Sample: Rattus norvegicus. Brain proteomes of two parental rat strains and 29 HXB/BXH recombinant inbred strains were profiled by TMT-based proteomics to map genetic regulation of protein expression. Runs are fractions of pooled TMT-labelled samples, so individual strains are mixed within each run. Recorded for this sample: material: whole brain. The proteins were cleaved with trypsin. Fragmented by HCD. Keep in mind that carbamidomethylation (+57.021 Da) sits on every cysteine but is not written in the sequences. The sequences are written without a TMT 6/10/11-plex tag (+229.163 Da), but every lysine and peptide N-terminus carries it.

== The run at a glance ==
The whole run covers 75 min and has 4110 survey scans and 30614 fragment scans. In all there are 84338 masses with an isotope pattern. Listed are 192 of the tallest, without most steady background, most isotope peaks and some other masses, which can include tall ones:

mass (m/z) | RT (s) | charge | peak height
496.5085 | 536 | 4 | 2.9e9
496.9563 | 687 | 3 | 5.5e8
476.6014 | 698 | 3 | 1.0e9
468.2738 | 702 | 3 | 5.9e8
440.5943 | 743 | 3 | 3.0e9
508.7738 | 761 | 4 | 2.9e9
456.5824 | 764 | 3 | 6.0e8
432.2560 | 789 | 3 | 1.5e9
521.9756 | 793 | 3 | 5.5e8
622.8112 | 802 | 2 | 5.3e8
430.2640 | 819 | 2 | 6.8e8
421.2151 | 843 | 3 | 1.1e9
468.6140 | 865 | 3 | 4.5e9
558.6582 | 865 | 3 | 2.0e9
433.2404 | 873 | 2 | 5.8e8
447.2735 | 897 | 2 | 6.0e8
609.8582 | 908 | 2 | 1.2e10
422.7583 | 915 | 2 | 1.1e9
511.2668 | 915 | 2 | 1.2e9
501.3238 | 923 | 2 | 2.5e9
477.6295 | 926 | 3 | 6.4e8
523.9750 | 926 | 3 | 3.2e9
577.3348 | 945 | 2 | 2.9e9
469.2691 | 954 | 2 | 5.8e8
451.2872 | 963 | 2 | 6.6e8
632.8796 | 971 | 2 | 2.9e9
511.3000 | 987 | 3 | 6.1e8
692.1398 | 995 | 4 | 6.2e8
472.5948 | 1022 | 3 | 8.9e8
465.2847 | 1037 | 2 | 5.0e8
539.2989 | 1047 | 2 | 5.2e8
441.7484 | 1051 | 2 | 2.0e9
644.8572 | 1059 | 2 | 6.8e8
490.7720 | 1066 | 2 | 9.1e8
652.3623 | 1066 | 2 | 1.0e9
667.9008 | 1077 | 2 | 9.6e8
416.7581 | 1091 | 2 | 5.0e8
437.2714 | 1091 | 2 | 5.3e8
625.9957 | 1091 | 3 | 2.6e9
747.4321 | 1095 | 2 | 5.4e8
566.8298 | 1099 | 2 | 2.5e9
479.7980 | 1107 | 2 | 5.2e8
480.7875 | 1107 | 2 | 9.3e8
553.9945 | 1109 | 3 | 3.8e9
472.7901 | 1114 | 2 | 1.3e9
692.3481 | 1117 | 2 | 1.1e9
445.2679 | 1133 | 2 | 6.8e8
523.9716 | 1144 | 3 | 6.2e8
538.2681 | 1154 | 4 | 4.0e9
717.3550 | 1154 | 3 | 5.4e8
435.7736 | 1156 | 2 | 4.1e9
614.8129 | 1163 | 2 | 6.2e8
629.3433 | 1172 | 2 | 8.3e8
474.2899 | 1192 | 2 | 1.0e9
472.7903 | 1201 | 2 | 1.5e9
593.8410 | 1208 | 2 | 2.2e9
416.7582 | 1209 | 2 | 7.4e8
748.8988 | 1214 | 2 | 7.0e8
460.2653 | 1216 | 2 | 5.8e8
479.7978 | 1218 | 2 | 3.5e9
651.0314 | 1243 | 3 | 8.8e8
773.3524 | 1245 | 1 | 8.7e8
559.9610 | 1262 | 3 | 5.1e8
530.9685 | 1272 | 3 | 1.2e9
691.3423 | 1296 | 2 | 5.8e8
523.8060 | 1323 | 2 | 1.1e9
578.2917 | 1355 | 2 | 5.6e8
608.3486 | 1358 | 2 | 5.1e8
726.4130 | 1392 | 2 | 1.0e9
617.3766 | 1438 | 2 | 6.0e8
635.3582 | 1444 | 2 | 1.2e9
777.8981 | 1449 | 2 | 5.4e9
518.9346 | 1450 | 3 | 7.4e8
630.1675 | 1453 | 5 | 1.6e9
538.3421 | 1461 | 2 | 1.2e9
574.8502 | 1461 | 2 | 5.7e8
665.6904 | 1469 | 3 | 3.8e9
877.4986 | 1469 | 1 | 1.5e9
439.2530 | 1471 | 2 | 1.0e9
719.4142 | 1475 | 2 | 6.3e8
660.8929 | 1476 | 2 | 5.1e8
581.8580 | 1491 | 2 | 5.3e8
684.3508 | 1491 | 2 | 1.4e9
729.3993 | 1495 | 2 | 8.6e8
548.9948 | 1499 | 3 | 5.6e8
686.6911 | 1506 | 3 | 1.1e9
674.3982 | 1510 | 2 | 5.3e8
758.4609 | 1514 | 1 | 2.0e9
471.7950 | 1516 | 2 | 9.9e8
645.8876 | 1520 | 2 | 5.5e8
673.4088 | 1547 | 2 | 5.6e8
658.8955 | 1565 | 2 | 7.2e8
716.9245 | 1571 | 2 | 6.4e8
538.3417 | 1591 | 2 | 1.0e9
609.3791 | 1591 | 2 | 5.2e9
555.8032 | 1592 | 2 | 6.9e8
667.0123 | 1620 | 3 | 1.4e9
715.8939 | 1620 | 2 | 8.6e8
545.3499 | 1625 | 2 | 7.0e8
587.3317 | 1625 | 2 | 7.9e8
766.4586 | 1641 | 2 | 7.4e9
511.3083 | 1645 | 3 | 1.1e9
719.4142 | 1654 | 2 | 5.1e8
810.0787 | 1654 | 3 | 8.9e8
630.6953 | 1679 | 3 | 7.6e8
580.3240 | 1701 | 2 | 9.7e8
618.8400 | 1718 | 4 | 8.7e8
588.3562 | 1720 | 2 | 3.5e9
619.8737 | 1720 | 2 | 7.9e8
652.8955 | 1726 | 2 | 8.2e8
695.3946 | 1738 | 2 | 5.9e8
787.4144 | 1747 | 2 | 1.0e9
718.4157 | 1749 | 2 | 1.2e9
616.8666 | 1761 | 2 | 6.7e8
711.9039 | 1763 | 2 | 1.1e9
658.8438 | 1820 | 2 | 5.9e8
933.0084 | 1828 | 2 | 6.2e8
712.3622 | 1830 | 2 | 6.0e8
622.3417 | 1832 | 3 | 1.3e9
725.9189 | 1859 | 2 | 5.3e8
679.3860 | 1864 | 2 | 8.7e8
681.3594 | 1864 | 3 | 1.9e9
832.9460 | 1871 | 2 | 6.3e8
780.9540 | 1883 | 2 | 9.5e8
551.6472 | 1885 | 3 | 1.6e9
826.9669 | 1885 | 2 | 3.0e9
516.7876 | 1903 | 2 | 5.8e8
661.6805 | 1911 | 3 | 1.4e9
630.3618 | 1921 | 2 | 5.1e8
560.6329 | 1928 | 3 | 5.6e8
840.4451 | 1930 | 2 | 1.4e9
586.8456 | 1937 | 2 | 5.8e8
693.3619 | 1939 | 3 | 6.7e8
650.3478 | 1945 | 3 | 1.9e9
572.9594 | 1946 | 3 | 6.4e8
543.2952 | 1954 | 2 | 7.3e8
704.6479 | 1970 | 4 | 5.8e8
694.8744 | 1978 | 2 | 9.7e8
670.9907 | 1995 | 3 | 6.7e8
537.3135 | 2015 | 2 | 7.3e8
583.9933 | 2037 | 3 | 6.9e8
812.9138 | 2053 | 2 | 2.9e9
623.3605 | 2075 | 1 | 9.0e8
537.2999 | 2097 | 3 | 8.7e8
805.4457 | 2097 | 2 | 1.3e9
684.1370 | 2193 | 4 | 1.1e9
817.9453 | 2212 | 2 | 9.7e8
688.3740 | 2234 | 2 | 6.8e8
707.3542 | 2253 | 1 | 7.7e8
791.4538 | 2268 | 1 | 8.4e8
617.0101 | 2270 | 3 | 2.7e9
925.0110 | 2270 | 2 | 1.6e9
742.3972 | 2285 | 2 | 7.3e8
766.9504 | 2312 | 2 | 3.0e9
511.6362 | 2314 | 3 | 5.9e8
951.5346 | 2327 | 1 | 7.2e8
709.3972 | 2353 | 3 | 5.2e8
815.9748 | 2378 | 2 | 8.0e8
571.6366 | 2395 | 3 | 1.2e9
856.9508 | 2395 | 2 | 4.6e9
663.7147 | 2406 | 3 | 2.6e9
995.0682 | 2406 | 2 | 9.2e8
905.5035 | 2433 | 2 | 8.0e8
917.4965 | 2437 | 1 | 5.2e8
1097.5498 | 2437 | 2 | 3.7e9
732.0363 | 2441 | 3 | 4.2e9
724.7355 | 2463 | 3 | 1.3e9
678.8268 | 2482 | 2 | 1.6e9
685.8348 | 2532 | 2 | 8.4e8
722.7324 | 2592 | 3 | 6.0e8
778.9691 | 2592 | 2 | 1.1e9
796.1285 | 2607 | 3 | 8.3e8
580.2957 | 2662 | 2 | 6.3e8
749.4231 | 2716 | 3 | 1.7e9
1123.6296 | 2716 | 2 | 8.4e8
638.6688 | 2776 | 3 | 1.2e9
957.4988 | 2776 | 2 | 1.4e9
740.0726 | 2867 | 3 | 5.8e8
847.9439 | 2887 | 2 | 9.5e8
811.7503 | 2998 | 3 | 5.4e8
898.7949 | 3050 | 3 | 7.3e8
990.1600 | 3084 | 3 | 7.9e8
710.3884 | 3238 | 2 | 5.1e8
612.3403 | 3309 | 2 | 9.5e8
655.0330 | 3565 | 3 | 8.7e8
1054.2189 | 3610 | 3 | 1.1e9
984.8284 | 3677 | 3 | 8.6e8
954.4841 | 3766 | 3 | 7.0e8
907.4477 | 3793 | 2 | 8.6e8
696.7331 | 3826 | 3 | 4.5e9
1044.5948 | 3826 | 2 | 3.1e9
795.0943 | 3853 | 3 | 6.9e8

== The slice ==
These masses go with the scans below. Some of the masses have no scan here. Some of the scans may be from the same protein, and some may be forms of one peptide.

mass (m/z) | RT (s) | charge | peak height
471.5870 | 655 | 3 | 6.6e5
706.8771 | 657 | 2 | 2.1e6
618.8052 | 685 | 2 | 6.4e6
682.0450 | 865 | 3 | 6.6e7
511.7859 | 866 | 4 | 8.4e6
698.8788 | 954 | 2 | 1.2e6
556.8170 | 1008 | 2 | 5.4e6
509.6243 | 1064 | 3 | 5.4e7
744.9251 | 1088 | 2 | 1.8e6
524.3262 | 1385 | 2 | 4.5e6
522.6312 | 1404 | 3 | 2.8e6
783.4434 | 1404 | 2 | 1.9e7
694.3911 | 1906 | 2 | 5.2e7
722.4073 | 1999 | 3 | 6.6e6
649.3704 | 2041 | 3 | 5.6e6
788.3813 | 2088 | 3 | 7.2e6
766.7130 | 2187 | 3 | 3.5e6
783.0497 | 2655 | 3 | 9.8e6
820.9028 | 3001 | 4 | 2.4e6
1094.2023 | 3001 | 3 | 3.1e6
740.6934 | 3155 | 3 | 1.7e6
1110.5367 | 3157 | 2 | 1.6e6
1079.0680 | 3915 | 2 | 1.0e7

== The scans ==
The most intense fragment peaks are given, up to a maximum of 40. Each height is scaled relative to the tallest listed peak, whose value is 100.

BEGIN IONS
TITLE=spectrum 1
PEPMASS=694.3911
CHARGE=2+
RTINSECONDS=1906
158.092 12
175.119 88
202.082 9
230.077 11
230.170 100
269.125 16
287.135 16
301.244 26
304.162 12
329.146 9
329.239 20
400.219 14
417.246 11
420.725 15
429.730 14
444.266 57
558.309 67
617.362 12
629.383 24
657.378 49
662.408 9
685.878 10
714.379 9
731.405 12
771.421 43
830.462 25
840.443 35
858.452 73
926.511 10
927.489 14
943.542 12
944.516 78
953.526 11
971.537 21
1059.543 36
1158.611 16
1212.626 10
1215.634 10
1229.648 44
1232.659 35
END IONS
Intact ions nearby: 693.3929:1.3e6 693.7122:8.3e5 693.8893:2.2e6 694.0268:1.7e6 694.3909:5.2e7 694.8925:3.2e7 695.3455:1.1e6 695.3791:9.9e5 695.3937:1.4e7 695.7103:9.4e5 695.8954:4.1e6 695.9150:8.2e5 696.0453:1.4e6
Explained peaks:
175.119: y1 +R
304.162: y2 +E
417.246: y3 +I
617.362: y5 +SI
731.405: y6 +N
944.516: y8 +NV
1059.543: y9 +D
329.239: b1 +V
444.266: b2 +D
558.309: b3 +N
657.378: b4 +V
771.421: b5 +N
858.452: b6 +S
971.537: b7 +I
158.092: y1-NH3
287.135: y2-NH3
400.219: y3-NH3
714.379: y6-NH3
926.511: y8-H2O
927.489: y8-NH3
840.443: b6-H2O
953.526: b7-H2O
301.244: a1
629.383: a4
830.462: a6
943.542: a7
685.878: precursor-NH3^2
202.082: internal NS
230.077: internal DN
329.146: internal DNV
230.170: tag ion
ID: VDNVNSIIER
Confidence: 99%
From: Spectrin beta chain (LOC314251, A6HCB4)

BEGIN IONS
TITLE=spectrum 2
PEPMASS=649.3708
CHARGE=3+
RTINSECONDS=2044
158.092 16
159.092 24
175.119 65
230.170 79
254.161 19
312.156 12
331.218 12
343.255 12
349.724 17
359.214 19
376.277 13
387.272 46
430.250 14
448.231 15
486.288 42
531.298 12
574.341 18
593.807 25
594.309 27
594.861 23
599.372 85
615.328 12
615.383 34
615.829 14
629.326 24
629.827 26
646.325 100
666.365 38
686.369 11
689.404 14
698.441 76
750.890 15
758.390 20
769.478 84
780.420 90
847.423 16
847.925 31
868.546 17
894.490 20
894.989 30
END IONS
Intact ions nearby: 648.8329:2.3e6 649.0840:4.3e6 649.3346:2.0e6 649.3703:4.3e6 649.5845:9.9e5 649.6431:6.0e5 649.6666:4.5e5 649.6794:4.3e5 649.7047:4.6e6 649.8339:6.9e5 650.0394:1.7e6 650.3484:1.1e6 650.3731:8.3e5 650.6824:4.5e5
Explained peaks:
175.119: y1 +R
387.272: y3 +VI
615.383: y5 +LD
594.861: y8^2 +KTD
343.255: b1 +L
758.390: b5
666.365: b8^2 +KTD
780.420: b10^2 +LD
158.092: y1-NH3
574.341: internal DKT
230.170: tag ion
ID: LGENDKTDLDVIR
Confidence: 90%
From: Protein FRA10AC1 homolog (Fra10ac1, Q5FVF1)

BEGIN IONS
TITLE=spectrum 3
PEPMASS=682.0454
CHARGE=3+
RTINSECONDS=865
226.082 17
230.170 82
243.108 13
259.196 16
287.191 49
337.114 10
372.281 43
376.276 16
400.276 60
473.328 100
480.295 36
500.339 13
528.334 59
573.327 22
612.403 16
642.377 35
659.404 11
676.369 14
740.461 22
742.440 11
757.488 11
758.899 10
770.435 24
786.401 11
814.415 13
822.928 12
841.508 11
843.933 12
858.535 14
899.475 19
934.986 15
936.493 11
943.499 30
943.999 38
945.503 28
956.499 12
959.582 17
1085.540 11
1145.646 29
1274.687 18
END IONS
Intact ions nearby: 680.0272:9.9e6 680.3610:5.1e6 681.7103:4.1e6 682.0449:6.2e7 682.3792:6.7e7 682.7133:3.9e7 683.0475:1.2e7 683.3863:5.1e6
Explained peaks:
376.276: y1 +K
473.328: y2 +P
757.488: y5 +GAR
858.535: y6 +T
959.582: y7 +T
480.295: y7^2
1145.646: y9 +GE
573.327: y9^2
1274.687: y10 +E
758.899: y12^2 +NQ
822.928: y13^2 +Q
287.191: b1 +G
400.276: b2 +I
528.334: b3 +Q
642.377: b4 +N
770.435: b5 +Q
899.475: b6 +E
956.499: b7 +G
1085.540: b8 +E
786.401: b13^2
612.403: y3-NH3
740.461: y5-NH3
841.508: y6-NH3
814.415: y13-NH3^2
259.196: a1
372.281: a2
500.339: a3
742.440: a5
676.369: precursor-NH3^3
243.108: internal QN
230.170: tag ion
ID: GIQNQEGETTGARPK
Confidence: 99%
From: BTB/POZ domain-containing protein 8 (Btbd8, D4A0X3)

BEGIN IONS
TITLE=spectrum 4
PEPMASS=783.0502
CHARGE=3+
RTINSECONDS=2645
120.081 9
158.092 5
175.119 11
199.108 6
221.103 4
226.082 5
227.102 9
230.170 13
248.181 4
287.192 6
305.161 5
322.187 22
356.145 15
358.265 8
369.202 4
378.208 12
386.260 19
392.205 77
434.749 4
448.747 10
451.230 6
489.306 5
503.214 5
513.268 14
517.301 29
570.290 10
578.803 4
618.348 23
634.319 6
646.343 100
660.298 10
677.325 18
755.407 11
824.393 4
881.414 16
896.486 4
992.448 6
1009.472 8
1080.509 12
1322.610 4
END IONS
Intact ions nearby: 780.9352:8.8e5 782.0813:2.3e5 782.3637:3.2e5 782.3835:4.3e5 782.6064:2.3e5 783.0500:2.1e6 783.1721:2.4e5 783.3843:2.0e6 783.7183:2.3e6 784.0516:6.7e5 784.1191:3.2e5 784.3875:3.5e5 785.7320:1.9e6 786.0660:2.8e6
Explained peaks:
175.119: y1 +R
322.187: y2 +F
451.230: y3 +E
677.325: y5 +PE
824.393: y6 +F
881.414: y7 +G
1009.472: y8 +Q
1080.509: y9 +A
1322.610: y11 +NQ
287.192: b1 +G
386.260: b2 +V
517.301: b3 +M
646.343: b4 +E
392.205: b5^2 +H
896.486: b6 +L
448.747: b6^2
513.268: b7^2 +E
570.290: b8^2 +N
634.319: b9^2 +Q
158.092: y1-NH3
305.161: y2-NH3
660.298: y5-NH3
992.448: y8-NH3
358.265: a2
489.306: a3
618.348: a4
199.108: internal PE-CO
227.102: internal PE
356.145: internal PEE
503.214: internal FPEE
120.081: immonium F
230.170: tag ion
ID: GVMEHLENQAQGFPEEFR
Confidence: 99%
From: Spectrin beta chain (LOC314251, A6HCB4)

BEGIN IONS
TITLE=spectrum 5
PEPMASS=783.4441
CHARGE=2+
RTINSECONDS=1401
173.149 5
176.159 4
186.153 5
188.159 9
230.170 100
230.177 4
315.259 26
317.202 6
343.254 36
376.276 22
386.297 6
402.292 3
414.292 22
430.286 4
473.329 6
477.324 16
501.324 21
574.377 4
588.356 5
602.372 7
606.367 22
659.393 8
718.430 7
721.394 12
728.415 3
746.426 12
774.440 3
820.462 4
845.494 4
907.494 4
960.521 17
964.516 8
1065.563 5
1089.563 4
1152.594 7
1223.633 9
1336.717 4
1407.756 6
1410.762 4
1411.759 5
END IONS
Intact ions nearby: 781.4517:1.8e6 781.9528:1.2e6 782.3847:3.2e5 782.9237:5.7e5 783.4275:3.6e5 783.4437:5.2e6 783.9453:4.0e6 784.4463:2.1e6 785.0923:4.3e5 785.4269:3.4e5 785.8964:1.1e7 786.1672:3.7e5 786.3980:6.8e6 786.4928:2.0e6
Explained peaks:
376.276: y1 +K
477.324: y2 +T
606.367: y3 +E
721.394: y4 +D
820.462: y5 +V
907.494: y6 +S
964.516: y7 +G
1065.563: y8 +T
1152.594: y9 +S
1223.633: y10 +A
343.254: b1 +L
414.292: b2 +A
501.324: b3 +S
602.372: b4 +T
659.393: b5 +G
746.426: b6 +S
845.494: b7 +V
960.521: b8 +D
1089.563: b9 +E
588.356: y3-H2O
728.415: b6-H2O
315.259: a1
386.297: a2
473.329: a3
574.377: a4
718.430: a6
774.440: precursor-H2O^2
230.170: tag ion
ID: LASTGSVDETK
Confidence: 99%
From: BTB/POZ domain-containing protein 8 (Btbd8, D4A0X3)

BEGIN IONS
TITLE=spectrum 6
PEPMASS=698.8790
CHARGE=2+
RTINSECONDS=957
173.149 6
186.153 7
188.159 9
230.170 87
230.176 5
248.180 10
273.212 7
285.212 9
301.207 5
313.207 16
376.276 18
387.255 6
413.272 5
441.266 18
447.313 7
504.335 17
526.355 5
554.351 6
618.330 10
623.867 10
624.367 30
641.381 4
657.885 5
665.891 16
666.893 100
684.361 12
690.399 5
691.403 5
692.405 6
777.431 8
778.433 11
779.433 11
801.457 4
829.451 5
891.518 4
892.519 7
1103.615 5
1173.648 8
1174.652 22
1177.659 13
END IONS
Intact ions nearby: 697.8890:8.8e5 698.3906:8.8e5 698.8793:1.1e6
Explained peaks:
376.276: y1 +K
447.313: y2 +A
779.433: y5 +MSN
301.207: b1 +A
618.330: b4 +STE
273.212: a1
230.170: tag ion
ID: ASTEMSNAK
Confidence: 90%
From: Biorientation of chromosomes in cell division 1-like 1 (Bod1l1, M0RC54)

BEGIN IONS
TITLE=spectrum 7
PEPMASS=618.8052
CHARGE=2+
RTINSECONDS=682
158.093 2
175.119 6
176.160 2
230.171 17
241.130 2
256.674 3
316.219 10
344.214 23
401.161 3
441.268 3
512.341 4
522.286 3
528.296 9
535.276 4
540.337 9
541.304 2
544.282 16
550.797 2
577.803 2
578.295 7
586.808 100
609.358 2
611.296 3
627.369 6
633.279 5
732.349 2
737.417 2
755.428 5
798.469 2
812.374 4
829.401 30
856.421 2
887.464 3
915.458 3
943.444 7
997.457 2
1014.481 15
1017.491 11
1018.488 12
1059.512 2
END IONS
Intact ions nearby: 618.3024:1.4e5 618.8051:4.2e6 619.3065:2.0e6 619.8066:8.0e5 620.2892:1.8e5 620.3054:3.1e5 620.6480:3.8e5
Explained peaks:
175.119: y1 +R
344.214: b1 +N
441.268: b2 +P
540.337: b3 +V
627.369: b4 +S
755.428: b5 +Q
915.458: b6 +C
158.093: y1-NH3
633.279: y5-CH4SO
732.349: y6-CH4SO
829.401: y7-CH4SO
609.358: b4-H2O
737.417: b5-H2O
316.219: a1
512.341: a3
887.464: a6
586.808: precursor-CH4SO^2
230.171: tag ion
ID: NPVSQCM[+15.9949]R
Confidence: 99%
From: TAR DNA-binding protein 43 (Tardbp, A0A8I6GLU8)

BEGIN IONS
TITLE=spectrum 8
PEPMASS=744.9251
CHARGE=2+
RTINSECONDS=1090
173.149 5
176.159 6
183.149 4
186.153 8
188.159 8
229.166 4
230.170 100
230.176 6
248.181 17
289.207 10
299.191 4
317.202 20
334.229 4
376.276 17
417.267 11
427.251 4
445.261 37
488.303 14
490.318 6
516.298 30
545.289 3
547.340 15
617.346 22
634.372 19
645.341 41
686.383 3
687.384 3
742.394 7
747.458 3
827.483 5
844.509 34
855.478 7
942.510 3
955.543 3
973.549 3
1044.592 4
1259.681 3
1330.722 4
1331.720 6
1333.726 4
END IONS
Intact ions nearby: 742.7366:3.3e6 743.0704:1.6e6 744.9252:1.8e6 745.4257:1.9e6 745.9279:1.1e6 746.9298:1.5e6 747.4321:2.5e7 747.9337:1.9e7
Explained peaks:
376.276: y1 +K
490.318: y2 +N
547.340: y3 +G
634.372: y4 +S
747.458: y5 +L
844.509: y6 +P
973.549: y7 +E
1044.592: y8 +A
317.202: b1 +S
445.261: b2 +Q
516.298: b3 +A
645.341: b4 +E
742.394: b5 +P
855.478: b6 +L
942.510: b7 +S
617.346: y4-NH3
827.483: y6-NH3
955.543: y7-H2O
427.251: b2-H2O
289.207: a1
417.267: a2
488.303: a3
230.170: tag ion
ID: SQAEPLSGNK
Confidence: 99%
From: YLP motif-containing protein 1 (Ylpm1, A0A0G2JYQ3)

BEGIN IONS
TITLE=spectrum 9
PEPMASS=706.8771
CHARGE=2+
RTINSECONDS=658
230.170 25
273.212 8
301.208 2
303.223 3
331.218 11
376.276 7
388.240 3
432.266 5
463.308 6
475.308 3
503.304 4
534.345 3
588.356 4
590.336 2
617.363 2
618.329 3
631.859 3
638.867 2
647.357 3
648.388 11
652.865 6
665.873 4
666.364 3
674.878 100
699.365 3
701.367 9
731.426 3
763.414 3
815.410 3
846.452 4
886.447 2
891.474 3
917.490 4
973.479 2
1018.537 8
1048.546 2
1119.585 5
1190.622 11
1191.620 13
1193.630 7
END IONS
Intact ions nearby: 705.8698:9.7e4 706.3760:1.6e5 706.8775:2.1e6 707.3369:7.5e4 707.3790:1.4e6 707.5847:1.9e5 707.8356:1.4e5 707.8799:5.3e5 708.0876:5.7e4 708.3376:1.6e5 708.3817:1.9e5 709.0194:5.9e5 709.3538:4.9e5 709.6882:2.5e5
Relative to scan 6, this peptide measures about 16.00 Da heavier. Recurring here: that scan's b1, b4 and y1.
Explained peaks:
376.276: y1 +K
648.388: y4 +SNA
301.208: b1 +A
388.240: b2 +S
618.329: b4 +TE
731.426: y5-CH4SO
1048.546: y8-CH4SO
701.367: b5-CH4SO
973.479: b8-CH4SO
273.212: a1
590.336: a4
674.878: precursor-CH4SO^2
230.170: tag ion
ID: ASTEM[+15.9949]SNAK
Confidence: 90%
From: Biorientation of chromosomes in cell division 1-like 1 (Bod1l1, M0RC54)

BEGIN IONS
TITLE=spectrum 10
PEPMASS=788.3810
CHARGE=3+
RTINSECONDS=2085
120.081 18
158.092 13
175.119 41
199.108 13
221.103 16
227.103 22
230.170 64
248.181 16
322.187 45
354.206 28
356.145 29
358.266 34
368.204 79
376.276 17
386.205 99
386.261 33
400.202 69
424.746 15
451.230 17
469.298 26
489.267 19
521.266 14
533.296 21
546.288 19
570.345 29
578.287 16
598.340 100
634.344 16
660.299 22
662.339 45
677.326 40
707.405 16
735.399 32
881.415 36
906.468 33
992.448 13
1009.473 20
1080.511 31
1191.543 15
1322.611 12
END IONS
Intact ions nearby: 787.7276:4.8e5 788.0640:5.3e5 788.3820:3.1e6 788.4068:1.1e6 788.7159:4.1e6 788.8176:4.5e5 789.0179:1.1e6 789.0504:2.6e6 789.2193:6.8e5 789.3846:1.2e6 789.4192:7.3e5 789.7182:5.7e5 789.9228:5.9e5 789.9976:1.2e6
Relative to scan 4, the neutral mass is about 15.99 Da heavier. The peaks in common include scan 4's y1, y2, y3, y5, y7, y8, y9 and y11. Moved by the same mass, divided by the ion's charge: scan 4's b3 to 533.296, b4 to 662.339, b5^2 to 400.202, b7^2 to 521.266, b8^2 to 578.287.
Explained peaks:
175.119: y1 +R
322.187: y2 +F
451.230: y3 +E
677.326: y5 +PE
881.415: y7 +GF
1009.473: y8 +Q
1080.511: y9 +A
1322.611: y11 +NQ
386.261: b2 +GV
533.296: b3 +M[+15.9949]
662.339: b4 +E
400.202: b5^2 +H
521.266: b7^2 +LE
578.287: b8^2 +N
158.092: y1-NH3
660.299: y5-NH3
992.448: y8-NH3
1191.543: y10-NH3
469.298: b3-CH4SO
598.340: b4-CH4SO
735.399: b5-CH4SO
358.266: a2
634.344: a4
199.108: internal PE-CO
227.103: internal PE
356.145: internal PEE
120.081: immonium F
230.170: tag ion
ID: GVM[+15.9949]EHLENQAQGFPEEFR
Confidence: 99%
From: Spectrin beta chain (LOC314251, A6HCB4)

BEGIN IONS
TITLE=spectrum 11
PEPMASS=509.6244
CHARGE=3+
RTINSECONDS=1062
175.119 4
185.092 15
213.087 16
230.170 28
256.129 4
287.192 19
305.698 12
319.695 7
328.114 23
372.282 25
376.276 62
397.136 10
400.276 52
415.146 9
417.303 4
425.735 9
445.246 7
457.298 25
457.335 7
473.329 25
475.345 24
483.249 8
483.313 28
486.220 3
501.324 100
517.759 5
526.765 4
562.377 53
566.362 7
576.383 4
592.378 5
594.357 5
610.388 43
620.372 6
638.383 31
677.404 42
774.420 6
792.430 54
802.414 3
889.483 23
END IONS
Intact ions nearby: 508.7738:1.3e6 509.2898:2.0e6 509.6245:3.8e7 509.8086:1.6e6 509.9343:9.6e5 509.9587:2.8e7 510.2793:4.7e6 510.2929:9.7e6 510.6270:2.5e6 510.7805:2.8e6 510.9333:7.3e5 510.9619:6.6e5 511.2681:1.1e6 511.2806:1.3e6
Explained peaks:
376.276: y1 +K
475.345: y2 +V
562.377: y3 +S
677.404: y4 +D
792.430: y5 +D
889.483: y6 +P
445.246: y6^2
287.192: b1 +G
400.276: b2 +L
501.324: b3 +T
638.383: b4 +H
319.695: b4^2
425.735: b6^2 +PD
483.249: b7^2 +D
526.765: b8^2 +S
457.335: y2-H2O
774.420: y5-H2O
483.313: b3-H2O
620.372: b4-H2O
517.759: b8-H2O^2
372.282: a2
473.329: a3
610.388: a4
185.092: internal PD-CO
213.087: internal PD
328.114: internal PDD
415.146: internal PDDS
230.170: tag ion
ID: GLTHPDDSVK
Confidence: 99%
From: 26S proteasome non-ATPase regulatory subunit 5 (Psmd5, G3V8G2)

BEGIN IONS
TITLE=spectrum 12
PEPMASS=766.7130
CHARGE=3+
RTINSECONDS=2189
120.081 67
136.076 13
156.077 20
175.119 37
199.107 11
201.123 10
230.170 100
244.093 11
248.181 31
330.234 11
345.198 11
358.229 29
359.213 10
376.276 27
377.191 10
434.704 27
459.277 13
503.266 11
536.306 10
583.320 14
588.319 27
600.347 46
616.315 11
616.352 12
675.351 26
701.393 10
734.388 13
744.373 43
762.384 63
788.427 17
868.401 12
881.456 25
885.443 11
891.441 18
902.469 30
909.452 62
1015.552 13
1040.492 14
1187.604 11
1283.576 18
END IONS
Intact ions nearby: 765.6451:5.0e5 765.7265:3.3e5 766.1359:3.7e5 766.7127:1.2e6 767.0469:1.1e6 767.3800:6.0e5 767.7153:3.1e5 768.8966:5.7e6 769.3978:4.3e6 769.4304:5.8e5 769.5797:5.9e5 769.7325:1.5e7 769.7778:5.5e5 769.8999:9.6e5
Explained peaks:
175.119: y1 +R
600.347: y5
701.393: y6 +T
788.427: y7 +S
902.469: y8 +N
1015.552: y9 +I
1187.604: y11 +GD
358.229: b1 +Q
459.277: b2 +T
588.319: b3 +E
675.351: b4 +S
762.384: b5 +S
909.452: b6 +F
1040.492: b7 +M
1283.576: b10 +AGD
583.320: y5-NH3
885.443: y8-NH3
744.373: b5-H2O
891.441: b6-H2O
330.234: a1
734.388: a5
881.456: a6
199.107: internal TP
244.093: internal AGD
120.081: immonium F
230.170: tag ion
ID: QTESSFMAGDINSTPTLNR
Confidence: 99%
From: Adhesion G protein-coupled receptor L1 (Adgrl1, O88917)

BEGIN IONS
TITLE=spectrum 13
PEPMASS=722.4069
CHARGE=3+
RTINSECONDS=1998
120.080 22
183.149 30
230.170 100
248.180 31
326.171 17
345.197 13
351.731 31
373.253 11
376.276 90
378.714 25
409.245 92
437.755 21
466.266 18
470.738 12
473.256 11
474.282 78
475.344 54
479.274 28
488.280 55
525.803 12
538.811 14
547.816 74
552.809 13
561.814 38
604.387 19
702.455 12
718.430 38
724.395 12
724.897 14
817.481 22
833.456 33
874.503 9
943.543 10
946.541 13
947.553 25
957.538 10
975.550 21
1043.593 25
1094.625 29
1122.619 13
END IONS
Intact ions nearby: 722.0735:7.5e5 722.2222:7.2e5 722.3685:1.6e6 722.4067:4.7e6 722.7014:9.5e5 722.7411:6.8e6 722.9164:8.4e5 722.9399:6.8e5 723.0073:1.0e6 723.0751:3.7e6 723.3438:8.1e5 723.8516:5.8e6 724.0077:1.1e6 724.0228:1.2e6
Explained peaks:
376.276: y1 +K
475.344: y2 +V
604.387: y3 +E
718.430: y4 +N
833.456: y5 +D
946.541: y6 +L
1043.593: y7 +P
702.455: b2 +KD
351.731: b2^2
817.481: b3 +D
409.245: b3^2
874.503: b4 +G
437.755: b4^2
975.550: b5 +T
488.280: b5^2
1122.619: b6 +F
561.814: b6^2
724.395: b9^2 +PLD
957.538: b5-H2O
479.274: b5-H2O^2
552.809: b6-H2O^2
947.553: a5
1094.625: a6
326.171: internal PLD
120.080: immonium F
230.170: tag ion
724.897: b9^2 isotope
ID: KDDGTFPLDNEVK
Confidence: 99%
From: DEP domain containing MTOR-interacting protein (Deptor, F1M8Y4)

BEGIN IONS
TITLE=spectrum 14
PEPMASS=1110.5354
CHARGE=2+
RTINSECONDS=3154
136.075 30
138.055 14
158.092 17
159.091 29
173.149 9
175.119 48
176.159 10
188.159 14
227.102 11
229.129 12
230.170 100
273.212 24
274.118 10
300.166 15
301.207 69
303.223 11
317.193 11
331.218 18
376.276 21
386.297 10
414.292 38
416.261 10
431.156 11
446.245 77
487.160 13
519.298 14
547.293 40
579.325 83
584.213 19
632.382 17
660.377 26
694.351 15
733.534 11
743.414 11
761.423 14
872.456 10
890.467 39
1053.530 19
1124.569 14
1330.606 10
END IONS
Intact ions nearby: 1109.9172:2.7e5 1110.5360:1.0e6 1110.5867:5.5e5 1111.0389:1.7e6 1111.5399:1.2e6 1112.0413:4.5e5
Explained peaks:
175.119: y1 +R
317.193: y3 +AA
416.261: y4 +V
579.325: y5 +Y
694.351: y6 +D
1330.606: y11
331.218: b1 +T
446.245: b2 +D
547.293: b3 +T
660.377: b4 +L
761.423: b5 +T
890.467: b6 +E
1053.530: b7 +Y
1124.569: b8 +A
158.092: y1-NH3
229.129: y2-NH3
300.166: y3-NH3
743.414: b5-H2O
872.456: b6-H2O
303.223: a1
519.298: a3
632.382: a4
274.118: internal SW
431.156: internal WED
136.075: immonium Y
159.091: immonium W
230.170: tag ion
ID: TDTLTEYASWEDYVAAR
Confidence: 99%
From: Adhesion G protein-coupled receptor L1 (Adgrl1, O88917)

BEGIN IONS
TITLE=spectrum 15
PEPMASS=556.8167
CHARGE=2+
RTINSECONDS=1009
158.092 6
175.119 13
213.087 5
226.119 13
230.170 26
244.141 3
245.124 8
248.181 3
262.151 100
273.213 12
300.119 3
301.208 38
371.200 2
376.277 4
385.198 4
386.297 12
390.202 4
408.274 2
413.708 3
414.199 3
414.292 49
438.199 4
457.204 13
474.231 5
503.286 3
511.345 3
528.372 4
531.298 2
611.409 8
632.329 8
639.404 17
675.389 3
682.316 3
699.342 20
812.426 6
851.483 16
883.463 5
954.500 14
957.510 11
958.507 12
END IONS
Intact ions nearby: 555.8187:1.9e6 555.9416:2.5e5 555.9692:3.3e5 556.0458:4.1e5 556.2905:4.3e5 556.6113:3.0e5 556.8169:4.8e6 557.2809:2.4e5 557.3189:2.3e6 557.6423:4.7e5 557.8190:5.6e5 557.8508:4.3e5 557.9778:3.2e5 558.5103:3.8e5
Explained peaks:
175.119: y1 +R
262.151: y2 +S
474.231: y4 +PD
699.342: y6 +PQ
812.426: y7 +L
301.208: b1 +A
414.292: b2 +L
511.345: b3 +P
639.404: b4 +Q
851.483: b6 +PD
158.092: y1-NH3
244.141: y2-H2O
245.124: y2-NH3
457.204: y4-NH3
682.316: y6-NH3
273.213: a1
386.297: a2
611.409: a4
213.087: internal PD
226.119: internal PQ
300.119: internal PDS
438.199: internal PQPD
230.170: tag ion
ID: ALPQPDSR
Confidence: 99%
From: YLP motif-containing protein 1 (Ylpm1, A0A0G2JYQ3)

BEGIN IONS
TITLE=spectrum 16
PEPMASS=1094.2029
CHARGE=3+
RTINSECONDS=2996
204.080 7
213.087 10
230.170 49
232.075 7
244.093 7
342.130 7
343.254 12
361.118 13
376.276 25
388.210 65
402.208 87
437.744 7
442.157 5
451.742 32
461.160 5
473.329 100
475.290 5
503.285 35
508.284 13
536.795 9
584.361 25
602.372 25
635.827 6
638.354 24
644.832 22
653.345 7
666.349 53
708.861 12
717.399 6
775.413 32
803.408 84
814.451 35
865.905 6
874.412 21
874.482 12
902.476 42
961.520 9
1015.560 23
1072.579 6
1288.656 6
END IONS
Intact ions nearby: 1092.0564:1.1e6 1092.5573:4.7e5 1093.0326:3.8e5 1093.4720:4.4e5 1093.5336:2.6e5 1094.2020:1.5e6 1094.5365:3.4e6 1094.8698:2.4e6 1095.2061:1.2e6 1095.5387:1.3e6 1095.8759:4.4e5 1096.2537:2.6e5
Explained peaks:
376.276: y1 +K
473.329: y2 +P
602.372: y3 +E
717.399: y4 +D
814.451: y5 +P
961.520: y6 +F
343.254: b1 +L
503.285: b2 +C
666.349: b3 +Y
803.408: b4 +H
402.208: b4^2
902.476: b5 +V
451.742: b5^2
1015.560: b6 +L
508.284: b6^2
1072.579: b7 +G
536.795: b7^2
1288.656: b9 +TD
644.832: b9^2
708.861: b10^2 +Q
874.412: b13^2 +SED
584.361: y3-H2O
635.827: b9-H2O^2
865.905: b13-NH3^2
475.290: a2
638.354: a3
775.413: a4
874.482: a5
204.080: internal CA-CO
213.087: internal PD
232.075: internal CA
244.093: internal DQ
342.130: internal PDE
361.118: internal CAE
461.160: internal CYH
230.170: tag ion
ID: LCYHVLGTDQSEDVLCAEFPDEPK
Confidence: 99%
From: Prolyl endopeptidase (Prep, O70196)

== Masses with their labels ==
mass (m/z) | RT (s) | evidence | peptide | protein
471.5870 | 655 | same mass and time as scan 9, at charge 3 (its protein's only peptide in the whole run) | ASTEM[+15.9949]SNAK | Bod1l1 (rests on one peptide)
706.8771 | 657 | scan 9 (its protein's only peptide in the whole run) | ASTEM[+15.9949]SNAK | Bod1l1 (rests on one peptide)
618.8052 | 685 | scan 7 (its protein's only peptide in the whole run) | NPVSQCM[+15.9949]R | Tardbp (rests on one peptide)
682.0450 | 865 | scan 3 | GIQNQEGETTGARPK | Btbd8
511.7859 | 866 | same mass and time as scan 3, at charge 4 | GIQNQEGETTGARPK | Btbd8
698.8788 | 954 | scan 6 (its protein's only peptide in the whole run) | ASTEMSNAK | Bod1l1 (rests on one peptide)
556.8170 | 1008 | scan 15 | ALPQPDSR | Ylpm1
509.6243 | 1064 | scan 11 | GLTHPDDSVK | Psmd5
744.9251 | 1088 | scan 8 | SQAEPLSGNK | Ylpm1
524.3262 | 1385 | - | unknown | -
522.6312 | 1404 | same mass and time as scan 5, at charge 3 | LASTGSVDETK | Btbd8
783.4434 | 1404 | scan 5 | LASTGSVDETK | Btbd8
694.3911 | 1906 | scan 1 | VDNVNSIIER | Spectrin beta chain (A6HCB4)
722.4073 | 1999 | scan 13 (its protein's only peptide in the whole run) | KDDGTFPLDNEVK | Deptor (rests on one peptide)
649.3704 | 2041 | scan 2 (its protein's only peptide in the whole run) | LGENDKTDLDVIR | Fra10ac1 (rests on one peptide)
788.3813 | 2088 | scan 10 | GVM[+15.9949]EHLENQAQGFPEEFR | Spectrin beta chain (A6HCB4)
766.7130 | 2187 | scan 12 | QTESSFMAGDINSTPTLNR | Adgrl1
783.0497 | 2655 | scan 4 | GVMEHLENQAQGFPEEFR | Spectrin beta chain (A6HCB4)
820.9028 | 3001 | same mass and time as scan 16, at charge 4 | LCYHVLGTDQSEDVLCAEFPDEPK | Prep
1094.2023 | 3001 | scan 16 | LCYHVLGTDQSEDVLCAEFPDEPK | Prep
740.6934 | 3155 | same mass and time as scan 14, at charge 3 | TDTLTEYASWEDYVAAR | Adgrl1
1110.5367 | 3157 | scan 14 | TDTLTEYASWEDYVAAR | Adgrl1
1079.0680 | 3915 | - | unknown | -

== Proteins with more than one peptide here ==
- Scans 1, 4 and 10: 2 peptides of Spectrin beta chain (LOC314251, A6HCB4). These scans cover residues 797-814 and 1757-1766 of its 2347 residues.
- Scans 3 and 5: 2 peptides of BTB/POZ domain-containing protein 8 (Btbd8, D4A0X3). These scans cover residues 668-682 and 725-735 of its 1749 residues.
- Scans 8 and 15: 2 peptides of YLP motif-containing protein 1 (Ylpm1, A0A0G2JYQ3). These scans cover residues 839-848 and 983-990 of its 2131 residues.
- Scans 12 and 14: 2 peptides of Adhesion G protein-coupled receptor L1 (Adgrl1, O88917). These scans cover residues 184-200 and 1203-1221 of its 1515 residues.